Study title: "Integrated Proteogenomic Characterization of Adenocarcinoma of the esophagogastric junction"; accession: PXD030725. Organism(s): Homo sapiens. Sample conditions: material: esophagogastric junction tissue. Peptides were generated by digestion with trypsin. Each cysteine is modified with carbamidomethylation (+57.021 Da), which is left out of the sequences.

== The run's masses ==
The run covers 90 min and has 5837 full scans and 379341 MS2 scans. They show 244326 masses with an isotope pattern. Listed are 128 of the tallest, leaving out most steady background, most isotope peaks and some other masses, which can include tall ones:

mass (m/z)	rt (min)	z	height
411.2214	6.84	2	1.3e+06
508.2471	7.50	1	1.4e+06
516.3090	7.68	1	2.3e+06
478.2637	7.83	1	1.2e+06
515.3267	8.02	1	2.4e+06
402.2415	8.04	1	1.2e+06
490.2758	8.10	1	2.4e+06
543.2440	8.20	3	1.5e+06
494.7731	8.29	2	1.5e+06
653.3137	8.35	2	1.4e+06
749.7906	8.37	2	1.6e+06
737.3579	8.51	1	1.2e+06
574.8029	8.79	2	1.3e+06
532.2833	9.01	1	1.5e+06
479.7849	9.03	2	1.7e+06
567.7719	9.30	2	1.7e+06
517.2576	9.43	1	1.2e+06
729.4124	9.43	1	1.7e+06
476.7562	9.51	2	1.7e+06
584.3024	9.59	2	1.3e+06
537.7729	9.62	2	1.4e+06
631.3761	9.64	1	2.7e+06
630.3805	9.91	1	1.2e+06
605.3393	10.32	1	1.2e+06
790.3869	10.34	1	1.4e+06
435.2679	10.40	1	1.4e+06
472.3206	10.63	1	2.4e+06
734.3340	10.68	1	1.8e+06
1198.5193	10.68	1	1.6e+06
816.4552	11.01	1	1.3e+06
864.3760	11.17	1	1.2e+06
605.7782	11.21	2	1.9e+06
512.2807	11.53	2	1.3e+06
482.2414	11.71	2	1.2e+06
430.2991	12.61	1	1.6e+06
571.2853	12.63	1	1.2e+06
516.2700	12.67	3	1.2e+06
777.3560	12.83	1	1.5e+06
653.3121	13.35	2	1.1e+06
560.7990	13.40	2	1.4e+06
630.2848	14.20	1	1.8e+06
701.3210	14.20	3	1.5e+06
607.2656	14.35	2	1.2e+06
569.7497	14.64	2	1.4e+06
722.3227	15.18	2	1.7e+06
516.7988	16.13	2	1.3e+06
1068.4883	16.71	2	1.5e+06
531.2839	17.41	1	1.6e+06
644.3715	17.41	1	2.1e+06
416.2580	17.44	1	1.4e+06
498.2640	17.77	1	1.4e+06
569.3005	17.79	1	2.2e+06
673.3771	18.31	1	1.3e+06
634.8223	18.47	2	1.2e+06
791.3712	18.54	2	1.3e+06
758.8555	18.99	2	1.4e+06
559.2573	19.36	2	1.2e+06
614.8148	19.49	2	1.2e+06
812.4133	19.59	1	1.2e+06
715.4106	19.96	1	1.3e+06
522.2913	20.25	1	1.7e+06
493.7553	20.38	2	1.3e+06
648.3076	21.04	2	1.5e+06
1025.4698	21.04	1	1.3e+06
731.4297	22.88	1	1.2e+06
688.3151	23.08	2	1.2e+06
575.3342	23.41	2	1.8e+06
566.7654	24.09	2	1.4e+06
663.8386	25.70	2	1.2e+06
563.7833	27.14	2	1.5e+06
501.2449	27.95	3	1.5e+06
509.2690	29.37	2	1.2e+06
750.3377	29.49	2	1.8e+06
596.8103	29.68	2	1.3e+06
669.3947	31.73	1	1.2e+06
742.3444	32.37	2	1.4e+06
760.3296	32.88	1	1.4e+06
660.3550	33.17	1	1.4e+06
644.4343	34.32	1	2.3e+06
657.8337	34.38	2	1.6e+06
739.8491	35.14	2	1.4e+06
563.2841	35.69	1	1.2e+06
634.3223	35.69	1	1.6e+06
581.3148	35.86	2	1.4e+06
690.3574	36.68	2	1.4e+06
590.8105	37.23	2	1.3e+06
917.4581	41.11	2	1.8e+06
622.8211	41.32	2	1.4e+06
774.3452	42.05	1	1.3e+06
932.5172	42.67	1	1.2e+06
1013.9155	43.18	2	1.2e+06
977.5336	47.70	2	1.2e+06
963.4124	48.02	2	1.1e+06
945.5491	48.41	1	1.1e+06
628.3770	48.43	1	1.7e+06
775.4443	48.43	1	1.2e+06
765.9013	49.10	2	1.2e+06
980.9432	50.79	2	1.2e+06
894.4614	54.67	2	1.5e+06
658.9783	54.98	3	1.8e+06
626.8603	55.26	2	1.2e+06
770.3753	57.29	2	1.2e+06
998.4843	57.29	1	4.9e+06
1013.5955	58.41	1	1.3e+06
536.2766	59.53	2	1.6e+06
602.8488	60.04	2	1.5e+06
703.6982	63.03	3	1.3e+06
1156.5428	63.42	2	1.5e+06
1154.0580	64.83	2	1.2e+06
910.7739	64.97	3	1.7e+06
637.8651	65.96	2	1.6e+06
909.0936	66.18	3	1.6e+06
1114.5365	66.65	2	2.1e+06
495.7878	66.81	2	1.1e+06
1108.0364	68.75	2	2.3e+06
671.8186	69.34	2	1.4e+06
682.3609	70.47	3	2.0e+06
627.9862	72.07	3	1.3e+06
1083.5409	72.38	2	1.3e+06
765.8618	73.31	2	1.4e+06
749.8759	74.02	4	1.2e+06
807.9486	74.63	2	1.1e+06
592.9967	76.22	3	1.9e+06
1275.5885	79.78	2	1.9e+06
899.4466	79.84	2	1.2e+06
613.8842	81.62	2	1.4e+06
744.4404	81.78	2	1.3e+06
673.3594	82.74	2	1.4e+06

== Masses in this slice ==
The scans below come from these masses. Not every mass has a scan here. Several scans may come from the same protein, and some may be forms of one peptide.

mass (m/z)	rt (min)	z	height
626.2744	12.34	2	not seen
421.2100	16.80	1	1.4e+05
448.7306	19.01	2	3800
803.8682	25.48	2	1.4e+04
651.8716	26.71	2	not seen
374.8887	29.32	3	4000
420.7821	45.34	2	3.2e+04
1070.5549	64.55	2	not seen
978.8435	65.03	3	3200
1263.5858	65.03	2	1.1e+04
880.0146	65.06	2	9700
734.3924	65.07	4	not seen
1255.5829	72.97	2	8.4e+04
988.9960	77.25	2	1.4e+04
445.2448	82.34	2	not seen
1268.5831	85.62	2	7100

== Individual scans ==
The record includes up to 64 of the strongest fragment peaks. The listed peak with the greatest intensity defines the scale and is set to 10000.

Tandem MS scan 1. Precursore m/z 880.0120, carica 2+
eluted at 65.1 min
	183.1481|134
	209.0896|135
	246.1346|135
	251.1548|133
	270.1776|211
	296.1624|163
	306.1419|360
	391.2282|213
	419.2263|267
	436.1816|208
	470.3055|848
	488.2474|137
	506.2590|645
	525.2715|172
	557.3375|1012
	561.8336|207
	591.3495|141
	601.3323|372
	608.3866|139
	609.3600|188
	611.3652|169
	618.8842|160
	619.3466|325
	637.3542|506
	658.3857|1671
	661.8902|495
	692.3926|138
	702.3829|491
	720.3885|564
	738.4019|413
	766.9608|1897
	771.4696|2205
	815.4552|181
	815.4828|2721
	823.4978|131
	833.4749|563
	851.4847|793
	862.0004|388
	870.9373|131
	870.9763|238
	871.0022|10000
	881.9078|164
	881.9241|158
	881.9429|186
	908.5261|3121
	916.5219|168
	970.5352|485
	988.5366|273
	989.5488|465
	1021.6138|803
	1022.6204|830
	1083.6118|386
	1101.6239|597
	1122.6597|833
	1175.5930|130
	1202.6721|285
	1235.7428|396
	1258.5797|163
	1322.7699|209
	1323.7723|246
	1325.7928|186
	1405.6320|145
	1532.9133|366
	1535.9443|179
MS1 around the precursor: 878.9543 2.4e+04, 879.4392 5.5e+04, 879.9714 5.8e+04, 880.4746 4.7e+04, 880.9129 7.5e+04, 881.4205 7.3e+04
Assigned peaks:
  470.31 y(4)
  557.34 y(5)
  658.39 y(6)
  771.47 y(7)
  908.53 y(8)
  1021.61 y(9)
  1122.66 y(10)
  561.83 y(10)(2+)
  1235.74 y(11)
  1322.77 y(12)
  661.89 y(12)(2+)
  1532.91 y(14)
  766.96 y(14)(2+)
  815.48 y(15)(2+)
  637.35 b(6)
  738.40 b(7)
  851.48 b(8)
  988.54 b(9)
  1101.62 b(10)
  1202.67 b(11)
  209.09 b(2)-H2O
  306.14 b(3)-H2O
  419.23 b(4)-H2O
  506.26 b(5)-H2O
  619.35 b(6)-H2O
  720.39 b(7)-H2O
  833.47 b(8)-H2O
  970.54 b(9)-H2O
  1083.61 b(10)-H2O
  296.16 a(3)
  609.36 a(6)
  871.00 prec-H2O(2+)
  1022.62 y(9)+i
  1323.77 y(12)+i
Peptide: EPPLSLTIHLTSPVVR, confident

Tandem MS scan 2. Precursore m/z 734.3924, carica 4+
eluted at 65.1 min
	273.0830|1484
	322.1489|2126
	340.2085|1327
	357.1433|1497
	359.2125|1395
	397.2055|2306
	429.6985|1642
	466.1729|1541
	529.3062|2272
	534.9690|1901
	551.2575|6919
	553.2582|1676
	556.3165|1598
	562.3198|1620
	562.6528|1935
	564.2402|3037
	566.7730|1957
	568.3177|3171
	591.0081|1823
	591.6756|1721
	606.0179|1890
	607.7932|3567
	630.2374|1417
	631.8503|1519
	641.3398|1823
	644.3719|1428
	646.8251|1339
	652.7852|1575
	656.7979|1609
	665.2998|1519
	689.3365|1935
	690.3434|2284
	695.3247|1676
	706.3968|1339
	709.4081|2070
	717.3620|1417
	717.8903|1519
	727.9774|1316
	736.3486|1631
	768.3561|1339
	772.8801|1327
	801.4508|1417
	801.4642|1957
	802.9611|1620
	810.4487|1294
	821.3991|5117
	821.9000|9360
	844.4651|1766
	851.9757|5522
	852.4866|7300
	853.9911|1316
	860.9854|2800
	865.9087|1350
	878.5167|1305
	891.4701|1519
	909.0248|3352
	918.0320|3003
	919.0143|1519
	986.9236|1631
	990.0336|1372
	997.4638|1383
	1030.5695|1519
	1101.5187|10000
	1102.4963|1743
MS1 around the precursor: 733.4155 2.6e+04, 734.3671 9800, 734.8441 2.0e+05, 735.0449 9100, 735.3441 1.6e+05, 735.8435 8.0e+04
Assigned peaks:
  529.31 y(5)
  689.34 y(6)
  1101.52 y(9)
  551.26 y(9)(2+)
  607.79 y(10)(2+)
  709.41 b(13)(2+)
  810.45 b(15)(2+)
  860.99 b(16)(2+)
  644.37 b(18)(3+)
  1030.57 b(19)(2+)
  429.70 y(7)-NH3(2+)
  801.45 b(15)-H2O(2+)
  851.98 b(16)-H2O(2+)
  852.49 b(16)-NH3(2+)
  909.02 b(17)-NH3(2+)
Peptide: YLKPILTHSGPPLTTTLPEWCGPISR, probable

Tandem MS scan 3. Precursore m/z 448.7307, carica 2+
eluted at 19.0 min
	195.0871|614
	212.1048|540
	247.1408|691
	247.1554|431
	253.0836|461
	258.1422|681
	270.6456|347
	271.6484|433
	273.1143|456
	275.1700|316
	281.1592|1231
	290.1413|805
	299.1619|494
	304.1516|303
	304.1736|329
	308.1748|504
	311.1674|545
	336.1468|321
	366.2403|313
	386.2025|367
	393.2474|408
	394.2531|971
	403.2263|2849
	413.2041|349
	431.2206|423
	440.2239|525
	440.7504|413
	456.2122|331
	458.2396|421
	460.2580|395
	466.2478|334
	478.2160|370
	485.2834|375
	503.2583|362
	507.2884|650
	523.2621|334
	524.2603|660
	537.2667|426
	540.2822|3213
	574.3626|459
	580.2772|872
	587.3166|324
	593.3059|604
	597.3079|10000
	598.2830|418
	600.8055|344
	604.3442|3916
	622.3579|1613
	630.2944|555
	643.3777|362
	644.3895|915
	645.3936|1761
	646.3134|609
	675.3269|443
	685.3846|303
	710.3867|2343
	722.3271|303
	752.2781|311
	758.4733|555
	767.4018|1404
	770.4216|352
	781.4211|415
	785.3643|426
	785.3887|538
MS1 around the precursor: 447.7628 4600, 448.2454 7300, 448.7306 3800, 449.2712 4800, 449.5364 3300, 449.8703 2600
Assigned peaks:
  290.14 y(2)
  403.23 y(3)
  540.28 y(4)
  270.65 y(4)(2+)
  597.31 y(5)
  299.16 y(5)(2+)
  710.39 y(6)
  781.42 y(7)
  722.33 b(7)
  273.11 y(2)-NH3
  386.20 y(3)-NH3
  523.26 y(4)-NH3
  580.28 y(5)-NH3
  440.22 prec-NH3(2+)
  195.09 internal GH
Peptide: DAIGHLDR, confident

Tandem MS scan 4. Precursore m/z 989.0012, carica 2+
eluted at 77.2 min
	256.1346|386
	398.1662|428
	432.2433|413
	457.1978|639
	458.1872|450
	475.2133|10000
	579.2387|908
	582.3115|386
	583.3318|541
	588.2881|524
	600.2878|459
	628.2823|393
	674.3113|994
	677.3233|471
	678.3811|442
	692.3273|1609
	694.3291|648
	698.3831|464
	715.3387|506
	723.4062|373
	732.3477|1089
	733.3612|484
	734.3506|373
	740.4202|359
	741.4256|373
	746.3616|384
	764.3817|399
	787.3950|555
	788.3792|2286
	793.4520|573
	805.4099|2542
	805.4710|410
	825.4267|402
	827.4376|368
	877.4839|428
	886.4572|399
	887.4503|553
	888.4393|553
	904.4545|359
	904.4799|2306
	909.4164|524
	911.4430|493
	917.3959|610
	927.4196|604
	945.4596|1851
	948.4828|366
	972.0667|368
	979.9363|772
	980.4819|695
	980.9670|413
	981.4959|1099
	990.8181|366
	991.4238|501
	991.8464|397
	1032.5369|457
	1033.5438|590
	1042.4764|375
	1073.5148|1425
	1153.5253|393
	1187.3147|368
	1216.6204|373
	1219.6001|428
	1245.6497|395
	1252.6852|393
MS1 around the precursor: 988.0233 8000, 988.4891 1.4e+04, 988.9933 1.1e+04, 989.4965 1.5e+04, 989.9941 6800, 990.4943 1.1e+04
Assigned peaks:
  475.21 y(5)
  588.29 y(6)
  732.35 y(8)
  888.44 y(10)
  945.46 y(11)
  1073.51 y(12)
  579.24 b(5)
  692.33 b(6)
  805.41 b(7)
  904.48 b(8)
  1032.54 b(9)
  1245.65 b(12)
  457.20 y(5)-H2O
  458.19 y(5)-NH3
  715.34 y(8)-NH3
  674.31 b(6)-H2O
  787.40 b(7)-H2O
  788.38 b(7)-NH3
  886.46 b(8)-H2O
  887.45 b(8)-NH3
  980.48 prec-NH3(2+)
  1033.54 b(9)+i
Peptide: DYVNSLLVQGGVGSLPGTSN, probable

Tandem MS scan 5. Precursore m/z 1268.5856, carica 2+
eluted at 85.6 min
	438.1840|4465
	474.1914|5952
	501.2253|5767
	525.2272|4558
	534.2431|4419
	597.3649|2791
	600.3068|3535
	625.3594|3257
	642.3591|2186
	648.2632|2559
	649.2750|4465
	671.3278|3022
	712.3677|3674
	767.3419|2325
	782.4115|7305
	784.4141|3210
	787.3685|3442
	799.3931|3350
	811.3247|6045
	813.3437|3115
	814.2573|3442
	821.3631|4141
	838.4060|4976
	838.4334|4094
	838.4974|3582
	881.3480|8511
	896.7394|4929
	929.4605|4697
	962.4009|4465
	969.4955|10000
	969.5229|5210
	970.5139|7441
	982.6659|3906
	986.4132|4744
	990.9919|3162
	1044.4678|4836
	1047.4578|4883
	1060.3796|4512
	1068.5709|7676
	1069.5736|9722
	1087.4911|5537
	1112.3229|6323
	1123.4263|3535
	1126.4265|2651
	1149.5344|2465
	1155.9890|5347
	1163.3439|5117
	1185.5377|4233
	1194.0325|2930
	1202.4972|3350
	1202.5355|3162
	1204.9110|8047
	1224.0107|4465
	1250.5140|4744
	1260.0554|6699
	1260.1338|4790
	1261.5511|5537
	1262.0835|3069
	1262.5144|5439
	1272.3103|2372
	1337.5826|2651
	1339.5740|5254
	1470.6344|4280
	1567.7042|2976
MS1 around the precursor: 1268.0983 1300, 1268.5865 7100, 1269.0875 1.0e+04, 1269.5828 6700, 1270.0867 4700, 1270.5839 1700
Assigned peaks:
  648.26 y(5)
  811.32 y(6)
  1337.58 y(12)
  1567.70 y(14)
  712.37 b(6)
  799.39 b(7)
  969.50 b(9)
  1068.57 b(10)
  838.41 b(8)-H2O
  1260.06 prec-NH3(2+)
  1069.57 b(10)+i
Peptide: [Delta:H(2)C(2)]-VLECLASGIVMPDGSGIYDPCEK, unlikely

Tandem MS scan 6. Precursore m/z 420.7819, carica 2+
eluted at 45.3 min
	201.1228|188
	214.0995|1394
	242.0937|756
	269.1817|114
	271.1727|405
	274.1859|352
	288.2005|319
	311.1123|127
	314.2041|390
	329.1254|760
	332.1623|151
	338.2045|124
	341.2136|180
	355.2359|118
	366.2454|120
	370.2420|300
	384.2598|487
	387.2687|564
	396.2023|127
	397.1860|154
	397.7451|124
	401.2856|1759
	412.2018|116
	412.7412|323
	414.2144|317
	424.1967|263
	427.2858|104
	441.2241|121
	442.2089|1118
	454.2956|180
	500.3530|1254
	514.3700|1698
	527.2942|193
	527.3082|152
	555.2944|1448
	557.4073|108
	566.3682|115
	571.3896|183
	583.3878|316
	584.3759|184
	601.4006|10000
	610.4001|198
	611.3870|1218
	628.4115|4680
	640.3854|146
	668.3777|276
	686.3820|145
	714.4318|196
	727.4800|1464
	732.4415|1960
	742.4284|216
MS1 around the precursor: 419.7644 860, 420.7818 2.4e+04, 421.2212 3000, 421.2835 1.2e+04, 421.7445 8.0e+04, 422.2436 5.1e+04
Assigned peaks:
  274.19 y(2)
  387.27 y(3)
  500.35 y(4)
  628.41 y(5)
  727.48 y(6)
  341.21 b(3)
  454.30 b(4)
  370.24 y(3)-NH3
  611.39 y(5)-NH3
Peptide: LVQLLVR, probable

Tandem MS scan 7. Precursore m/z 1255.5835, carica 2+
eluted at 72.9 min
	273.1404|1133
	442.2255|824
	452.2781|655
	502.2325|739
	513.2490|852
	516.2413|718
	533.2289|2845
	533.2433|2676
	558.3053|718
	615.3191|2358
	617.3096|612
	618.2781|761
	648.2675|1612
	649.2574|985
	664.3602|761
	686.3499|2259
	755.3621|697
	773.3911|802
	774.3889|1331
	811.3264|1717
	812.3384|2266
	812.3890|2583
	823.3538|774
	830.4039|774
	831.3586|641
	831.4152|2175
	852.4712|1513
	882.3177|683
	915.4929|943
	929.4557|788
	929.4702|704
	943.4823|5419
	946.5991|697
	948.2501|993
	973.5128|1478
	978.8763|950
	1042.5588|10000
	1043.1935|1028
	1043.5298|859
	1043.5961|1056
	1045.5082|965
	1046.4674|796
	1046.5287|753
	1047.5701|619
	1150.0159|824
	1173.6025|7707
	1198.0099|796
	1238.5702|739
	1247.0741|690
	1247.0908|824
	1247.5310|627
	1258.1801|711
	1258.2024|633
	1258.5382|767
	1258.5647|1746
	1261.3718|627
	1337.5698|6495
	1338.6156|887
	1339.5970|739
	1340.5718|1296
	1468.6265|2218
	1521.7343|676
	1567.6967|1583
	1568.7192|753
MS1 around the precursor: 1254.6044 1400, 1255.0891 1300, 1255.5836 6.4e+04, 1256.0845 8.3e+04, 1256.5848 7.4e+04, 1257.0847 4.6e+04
Assigned peaks:
  533.24 y(4)
  648.27 y(5)
  811.33 y(6)
  1337.57 y(12)
  1468.63 y(13)
  1567.70 y(14)
  502.23 b(4)
  615.32 b(5)
  686.35 b(6)
  773.39 b(7)
  830.40 b(8)
  943.48 b(9)
  1042.56 b(10)
  1173.60 b(11)
  755.36 b(7)-H2O
  812.39 b(8)-H2O
  1568.72 b(16)-H2O
  915.49 a(9)
  1247.07 prec-NH3(2+)
Peptide: VLECLASGIVMPDGSGIYDPCEK, confident

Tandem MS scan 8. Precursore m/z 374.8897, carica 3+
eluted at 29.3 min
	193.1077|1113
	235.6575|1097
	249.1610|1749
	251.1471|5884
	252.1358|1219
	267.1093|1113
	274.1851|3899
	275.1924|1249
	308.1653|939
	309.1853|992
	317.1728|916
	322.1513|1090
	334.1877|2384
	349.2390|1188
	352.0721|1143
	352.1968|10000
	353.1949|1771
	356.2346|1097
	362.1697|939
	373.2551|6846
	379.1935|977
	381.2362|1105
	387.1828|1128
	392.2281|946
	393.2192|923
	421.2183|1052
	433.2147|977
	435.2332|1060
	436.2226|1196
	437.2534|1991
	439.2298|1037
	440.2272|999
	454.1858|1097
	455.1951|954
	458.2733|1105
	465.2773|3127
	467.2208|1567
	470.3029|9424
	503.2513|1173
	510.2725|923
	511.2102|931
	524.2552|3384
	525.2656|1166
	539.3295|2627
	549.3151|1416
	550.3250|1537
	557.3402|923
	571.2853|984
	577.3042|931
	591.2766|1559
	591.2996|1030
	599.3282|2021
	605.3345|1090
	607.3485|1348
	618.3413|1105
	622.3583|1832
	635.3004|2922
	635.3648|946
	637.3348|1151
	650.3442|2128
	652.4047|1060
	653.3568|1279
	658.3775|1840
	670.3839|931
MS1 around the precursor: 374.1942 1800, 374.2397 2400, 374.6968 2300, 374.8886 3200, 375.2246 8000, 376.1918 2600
Compared with scan 1, the neutral mass is about 636.36 Da lighter. Recurring here: that scan's y(4), y(5) and y(6).
Assigned peaks:
  274.19 y(2)
  373.26 y(3)
  470.30 y(4)
  235.66 y(4)(2+)
  557.34 y(5)
  658.38 y(6)
  352.20 b(3)
  465.28 b(4)
  653.36 b(6)
  356.23 y(3)-NH3
  539.33 y(5)-H2O
  334.19 b(3)-H2O
  439.23 internal HLTS
Peptide: TIHLTSPVVR, confident

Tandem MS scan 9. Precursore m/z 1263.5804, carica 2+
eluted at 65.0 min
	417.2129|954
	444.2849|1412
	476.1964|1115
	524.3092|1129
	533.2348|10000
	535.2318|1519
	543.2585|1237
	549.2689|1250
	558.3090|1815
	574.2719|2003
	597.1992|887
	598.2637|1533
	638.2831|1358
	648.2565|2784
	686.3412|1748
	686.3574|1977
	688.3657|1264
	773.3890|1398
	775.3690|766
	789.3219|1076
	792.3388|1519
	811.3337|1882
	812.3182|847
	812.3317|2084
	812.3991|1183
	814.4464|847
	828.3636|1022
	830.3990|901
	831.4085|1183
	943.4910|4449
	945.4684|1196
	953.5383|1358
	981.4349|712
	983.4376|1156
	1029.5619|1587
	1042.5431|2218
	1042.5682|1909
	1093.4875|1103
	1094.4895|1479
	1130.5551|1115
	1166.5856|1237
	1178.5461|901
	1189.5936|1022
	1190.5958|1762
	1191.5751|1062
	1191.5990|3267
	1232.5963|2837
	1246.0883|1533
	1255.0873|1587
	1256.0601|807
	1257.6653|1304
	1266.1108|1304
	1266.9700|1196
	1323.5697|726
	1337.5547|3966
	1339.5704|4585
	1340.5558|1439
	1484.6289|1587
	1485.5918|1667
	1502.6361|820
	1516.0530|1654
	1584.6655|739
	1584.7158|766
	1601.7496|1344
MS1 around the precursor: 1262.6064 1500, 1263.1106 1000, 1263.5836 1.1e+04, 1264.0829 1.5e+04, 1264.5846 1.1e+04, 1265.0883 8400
Relative to scan 7, this peptide measures about 15.99 Da heavier. Shared peaks include scan 7's b(7), b(8), b(9), b(10), y(4), y(5), y(6) and y(12). Shifted by that mass: scan 7's b(11) to 1189.59, y(13) to 1484.63.
Assigned peaks:
  533.23 y(4)
  648.26 y(5)
  811.33 y(6)
  981.43 y(8)
  1337.55 y(12)
  1484.63 y(13)
  792.34 y(14)(2+)
  686.36 b(6)
  773.39 b(7)
  830.40 b(8)
  943.49 b(9)
  1042.57 b(10)
  1189.59 b(11)
  812.40 b(8)-H2O
  1584.72 b(16)-H2O
  1255.09 prec-NH3(2+)
  417.21 internal GIVM[Oxidation]
Peptide: VLECLASGIVM[Oxidation]PDGSGIYDPCEK, probable

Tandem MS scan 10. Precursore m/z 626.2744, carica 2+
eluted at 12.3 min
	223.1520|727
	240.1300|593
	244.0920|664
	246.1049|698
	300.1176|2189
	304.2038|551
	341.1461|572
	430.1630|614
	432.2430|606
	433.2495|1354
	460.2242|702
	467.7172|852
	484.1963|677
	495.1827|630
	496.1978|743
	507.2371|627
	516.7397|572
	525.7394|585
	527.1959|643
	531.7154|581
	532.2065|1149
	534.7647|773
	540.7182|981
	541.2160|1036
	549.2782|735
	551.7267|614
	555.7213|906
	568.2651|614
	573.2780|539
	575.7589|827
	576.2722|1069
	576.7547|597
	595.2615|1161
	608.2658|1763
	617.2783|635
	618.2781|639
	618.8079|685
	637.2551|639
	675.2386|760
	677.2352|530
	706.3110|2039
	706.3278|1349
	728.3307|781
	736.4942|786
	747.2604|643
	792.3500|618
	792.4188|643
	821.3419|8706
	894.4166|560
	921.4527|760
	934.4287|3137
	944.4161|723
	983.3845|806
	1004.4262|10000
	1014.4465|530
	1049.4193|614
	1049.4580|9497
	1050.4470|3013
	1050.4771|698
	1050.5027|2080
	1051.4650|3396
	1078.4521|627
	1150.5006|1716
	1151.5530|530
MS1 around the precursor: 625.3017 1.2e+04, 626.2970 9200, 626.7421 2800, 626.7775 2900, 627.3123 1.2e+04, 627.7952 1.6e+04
Assigned peaks:
  432.24 y(4)
  706.31 y(6)
  821.34 y(7)
  934.43 y(8)
  467.72 y(8)(2+)
  1049.46 y(9)
  1150.50 y(10)
  575.76 y(10)(2+)
  300.12 b(3)-H2O
  617.28 prec-H2O(2+)
Peptide: TTDLDCNEGVK, confident

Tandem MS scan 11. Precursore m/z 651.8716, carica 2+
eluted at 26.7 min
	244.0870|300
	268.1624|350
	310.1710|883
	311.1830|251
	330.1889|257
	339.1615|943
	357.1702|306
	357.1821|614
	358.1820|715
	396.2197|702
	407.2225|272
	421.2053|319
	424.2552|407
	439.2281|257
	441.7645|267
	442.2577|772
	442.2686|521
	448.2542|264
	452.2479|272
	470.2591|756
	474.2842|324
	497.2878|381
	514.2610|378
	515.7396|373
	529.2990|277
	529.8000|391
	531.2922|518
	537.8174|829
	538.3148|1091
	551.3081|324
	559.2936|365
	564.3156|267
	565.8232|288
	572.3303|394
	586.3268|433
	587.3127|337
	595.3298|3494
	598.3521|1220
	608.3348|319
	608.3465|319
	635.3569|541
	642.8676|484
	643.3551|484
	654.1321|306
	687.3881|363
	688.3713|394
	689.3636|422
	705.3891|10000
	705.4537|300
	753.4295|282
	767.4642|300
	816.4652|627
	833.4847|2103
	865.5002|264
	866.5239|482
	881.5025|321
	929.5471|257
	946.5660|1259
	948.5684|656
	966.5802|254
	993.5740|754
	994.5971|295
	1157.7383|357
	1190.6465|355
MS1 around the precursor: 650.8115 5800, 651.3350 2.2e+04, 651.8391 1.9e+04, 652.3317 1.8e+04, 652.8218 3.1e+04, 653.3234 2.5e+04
Assigned peaks:
  310.17 y(2)
  608.33 y(5)
  705.39 y(6)
  833.48 y(7)
  946.57 y(8)
  537.82 y(9)(2+)
  595.33 y(10)(2+)
  470.26 b(4)
  598.35 b(5)
  865.50 b(8)
  993.57 b(9)
  497.29 b(9)(2+)
  421.21 y(3)-NH3
  688.37 y(6)-NH3
  816.47 y(7)-NH3
  929.55 y(8)-NH3
  529.30 y(9)-NH3(2+)
  339.16 b(3)-H2O
  452.25 b(4)-H2O
  424.26 b(8)-H2O(2+)
  642.87 prec-H2O(2+)
  643.36 prec-NH3(2+)
  268.16 internal PGL
  396.22 internal PGLQ
  538.31 y(9)(2+)+i
Peptide: LN[Deamidated]QLKPGLQYK, probable

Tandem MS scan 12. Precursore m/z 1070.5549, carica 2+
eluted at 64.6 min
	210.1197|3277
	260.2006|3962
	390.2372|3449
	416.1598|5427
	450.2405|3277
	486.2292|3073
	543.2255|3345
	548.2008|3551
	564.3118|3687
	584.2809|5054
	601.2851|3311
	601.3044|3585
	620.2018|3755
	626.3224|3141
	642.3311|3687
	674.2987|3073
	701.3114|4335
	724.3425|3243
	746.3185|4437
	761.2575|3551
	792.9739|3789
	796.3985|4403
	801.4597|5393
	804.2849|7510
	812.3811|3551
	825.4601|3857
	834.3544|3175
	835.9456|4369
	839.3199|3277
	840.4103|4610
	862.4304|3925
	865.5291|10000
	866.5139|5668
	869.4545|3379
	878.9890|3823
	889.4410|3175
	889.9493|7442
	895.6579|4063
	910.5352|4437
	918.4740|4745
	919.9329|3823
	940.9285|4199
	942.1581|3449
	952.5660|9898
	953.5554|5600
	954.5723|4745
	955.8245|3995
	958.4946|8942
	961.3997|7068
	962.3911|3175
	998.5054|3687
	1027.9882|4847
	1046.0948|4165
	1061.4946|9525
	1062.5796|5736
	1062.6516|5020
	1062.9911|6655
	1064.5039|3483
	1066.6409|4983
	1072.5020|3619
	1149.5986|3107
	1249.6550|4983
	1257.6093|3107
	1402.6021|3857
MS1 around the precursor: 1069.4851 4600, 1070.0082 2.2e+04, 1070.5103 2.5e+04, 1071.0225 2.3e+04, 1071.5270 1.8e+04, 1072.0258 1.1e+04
Assigned peaks:
  866.51 y(8)
  953.56 y(9)
  1066.64 y(10)
  746.32 b(7)
  961.40 b(9)
  1257.61 b(12)-NH3
Peptide: ALEESESSQLISPPLAQ[Deamidated]AIR, unlikely; or ALEESESSQ[Deamidated]LISPPLAQAIR, unlikely
The peaks do not settle the modification site.

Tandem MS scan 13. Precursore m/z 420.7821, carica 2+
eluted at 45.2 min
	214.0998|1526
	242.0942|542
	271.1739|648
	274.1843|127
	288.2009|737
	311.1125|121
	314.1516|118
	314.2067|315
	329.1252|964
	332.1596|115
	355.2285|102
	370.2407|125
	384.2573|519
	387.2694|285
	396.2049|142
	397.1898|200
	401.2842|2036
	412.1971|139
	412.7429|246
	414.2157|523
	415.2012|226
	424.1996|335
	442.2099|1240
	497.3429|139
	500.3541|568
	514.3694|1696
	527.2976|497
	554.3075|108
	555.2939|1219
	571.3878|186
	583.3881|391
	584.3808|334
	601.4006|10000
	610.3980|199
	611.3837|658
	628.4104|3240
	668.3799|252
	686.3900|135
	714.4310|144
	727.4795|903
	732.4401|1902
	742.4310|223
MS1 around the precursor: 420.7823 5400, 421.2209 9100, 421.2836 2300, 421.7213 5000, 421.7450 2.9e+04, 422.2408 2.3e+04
Same precursor as scan 6 and at about the same time. The peaks in common include scan 6's y(2), y(3), y(4), y(5) and y(6).
Assigned peaks:
  274.18 y(2)
  387.27 y(3)
  500.35 y(4)
  628.41 y(5)
  727.48 y(6)
  370.24 y(3)-NH3
  611.38 y(5)-NH3
Peptide: LVQLLVR, probable

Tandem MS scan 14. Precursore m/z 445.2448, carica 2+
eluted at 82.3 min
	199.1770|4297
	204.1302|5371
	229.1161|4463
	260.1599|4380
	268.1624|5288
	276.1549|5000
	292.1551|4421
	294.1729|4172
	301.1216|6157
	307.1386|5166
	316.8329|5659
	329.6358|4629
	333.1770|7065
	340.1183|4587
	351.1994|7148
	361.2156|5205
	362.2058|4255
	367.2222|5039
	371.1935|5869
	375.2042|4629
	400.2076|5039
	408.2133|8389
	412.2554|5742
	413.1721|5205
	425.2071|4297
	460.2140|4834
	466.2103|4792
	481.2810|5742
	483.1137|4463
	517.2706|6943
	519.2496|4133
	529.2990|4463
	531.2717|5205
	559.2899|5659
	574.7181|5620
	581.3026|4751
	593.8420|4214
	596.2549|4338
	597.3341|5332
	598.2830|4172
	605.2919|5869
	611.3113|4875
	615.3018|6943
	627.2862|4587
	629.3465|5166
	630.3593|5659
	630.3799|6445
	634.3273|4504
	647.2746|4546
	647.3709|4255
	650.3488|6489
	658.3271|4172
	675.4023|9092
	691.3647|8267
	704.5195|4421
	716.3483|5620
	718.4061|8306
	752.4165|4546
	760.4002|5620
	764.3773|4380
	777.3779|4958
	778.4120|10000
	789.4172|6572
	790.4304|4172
Assigned peaks: none
Peptide: none found

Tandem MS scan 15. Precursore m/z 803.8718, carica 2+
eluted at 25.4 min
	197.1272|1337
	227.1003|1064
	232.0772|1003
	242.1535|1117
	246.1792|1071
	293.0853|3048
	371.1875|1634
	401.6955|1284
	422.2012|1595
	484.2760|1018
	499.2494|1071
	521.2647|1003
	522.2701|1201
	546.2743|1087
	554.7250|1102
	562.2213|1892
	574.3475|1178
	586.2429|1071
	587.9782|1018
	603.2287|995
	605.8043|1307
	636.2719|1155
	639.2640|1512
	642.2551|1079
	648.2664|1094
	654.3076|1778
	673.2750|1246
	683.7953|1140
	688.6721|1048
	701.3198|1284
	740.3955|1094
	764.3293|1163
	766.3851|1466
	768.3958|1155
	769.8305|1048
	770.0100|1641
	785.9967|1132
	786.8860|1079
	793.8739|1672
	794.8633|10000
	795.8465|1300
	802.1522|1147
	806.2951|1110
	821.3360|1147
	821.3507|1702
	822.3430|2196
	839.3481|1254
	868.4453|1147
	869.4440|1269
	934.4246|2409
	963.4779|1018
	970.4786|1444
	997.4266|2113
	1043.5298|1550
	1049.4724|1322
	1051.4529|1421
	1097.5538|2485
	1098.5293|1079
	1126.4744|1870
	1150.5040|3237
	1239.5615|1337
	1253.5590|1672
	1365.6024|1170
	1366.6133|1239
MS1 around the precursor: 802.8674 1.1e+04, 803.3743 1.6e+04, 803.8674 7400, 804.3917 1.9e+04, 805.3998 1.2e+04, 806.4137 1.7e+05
Relative to scan 10, this peptide measures about 355.19 Da heavier. Recurring here: scan 10's y(7), y(8), y(9) and y(10).
Assigned peaks:
  246.18 y(2)
  821.35 y(7)
  934.42 y(8)
  1049.47 y(9)
  1150.50 y(10)
  1365.60 y(12)
  242.15 b(2)
  768.40 b(7)-H2O
  794.86 prec-H2O(2+)
  1366.61 y(12)+i
Peptide: QLNTTDLDCNEGVK, likely

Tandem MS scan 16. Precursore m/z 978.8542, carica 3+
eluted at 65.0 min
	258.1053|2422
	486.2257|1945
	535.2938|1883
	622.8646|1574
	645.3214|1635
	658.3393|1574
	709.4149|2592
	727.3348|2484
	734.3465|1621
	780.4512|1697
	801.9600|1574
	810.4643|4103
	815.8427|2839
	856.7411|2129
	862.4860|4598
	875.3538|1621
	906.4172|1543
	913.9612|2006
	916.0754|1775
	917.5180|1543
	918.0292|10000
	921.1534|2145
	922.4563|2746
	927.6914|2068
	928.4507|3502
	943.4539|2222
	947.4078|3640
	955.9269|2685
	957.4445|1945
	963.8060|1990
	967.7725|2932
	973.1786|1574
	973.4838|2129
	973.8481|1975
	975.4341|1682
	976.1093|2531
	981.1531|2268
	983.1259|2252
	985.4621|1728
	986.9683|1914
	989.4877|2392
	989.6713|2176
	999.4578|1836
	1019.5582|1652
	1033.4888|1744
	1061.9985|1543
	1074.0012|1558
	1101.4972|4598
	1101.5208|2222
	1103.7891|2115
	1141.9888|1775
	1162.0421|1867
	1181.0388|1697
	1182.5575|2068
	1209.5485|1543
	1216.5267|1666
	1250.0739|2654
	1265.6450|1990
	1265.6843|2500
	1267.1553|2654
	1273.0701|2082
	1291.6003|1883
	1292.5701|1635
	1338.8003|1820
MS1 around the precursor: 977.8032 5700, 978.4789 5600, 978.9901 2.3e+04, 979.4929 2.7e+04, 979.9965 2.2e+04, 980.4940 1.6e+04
Same neutral mass as scan 2, at another charge and at about the same time. The peaks in common include that scan's b(13)(2+), b(15)(2+) and y(9).
Assigned peaks:
  1101.52 y(9)
  658.34 y(11)(2+)
  1265.65 y(23)(2+)
  709.41 b(13)(2+)
  810.46 b(15)(2+)
  917.52 b(17)(2+)
  801.96 b(15)-NH3(2+)
  973.18 prec-NH3(3+)
Peptide: YLKPILTHSGPPLTTTLPEWCGPISR, possible

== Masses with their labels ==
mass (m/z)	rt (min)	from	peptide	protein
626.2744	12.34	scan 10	TTDLDCNEGVK	MRPL37
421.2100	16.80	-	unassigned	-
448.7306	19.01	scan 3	DAIGHLDR	ILF3
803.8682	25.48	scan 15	QLNTTDLDCNEGVK (uncertain)	MRPL37, if the peptide is right
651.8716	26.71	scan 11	LN[Deamidated]QLKPGLQYK	ILF3
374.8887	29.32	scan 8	TIHLTSPVVR	ILF3
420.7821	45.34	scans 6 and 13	LVQLLVR	-
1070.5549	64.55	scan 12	ALEESESSQLISPPLAQ[Deamidated]AIR (only a guess)	TMPO, if the peptide is right
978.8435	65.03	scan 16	YLKPILTHSGPPLTTTLPEWCGPISR (uncertain)	SLC9A9, if the peptide is right
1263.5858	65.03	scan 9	VLECLASGIVM[Oxidation]PDGSGIYDPCEK	ILF3
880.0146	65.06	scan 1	EPPLSLTIHLTSPVVR	ILF3
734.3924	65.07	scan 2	YLKPILTHSGPPLTTTLPEWCGPISR	SLC9A9
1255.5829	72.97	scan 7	VLECLASGIVMPDGSGIYDPCEK	ILF3
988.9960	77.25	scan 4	DYVNSLLVQGGVGSLPGTSN	TMPO
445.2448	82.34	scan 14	unassigned	-
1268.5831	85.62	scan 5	[Delta:H(2)C(2)]-VLECLASGIVMPDGSGIYDPCEK (only a guess)	ILF3, if the peptide is right

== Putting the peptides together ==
- Scans 1, 3, 7, 8, 9 and 11: 5 peptides of Interleukin enhancer-binding factor 3 (ILF3, Q12906). These scans cover residues 162-177, 275-297, 301-308 and 409-419 of its 894 residues. Scan 5 may belong here too.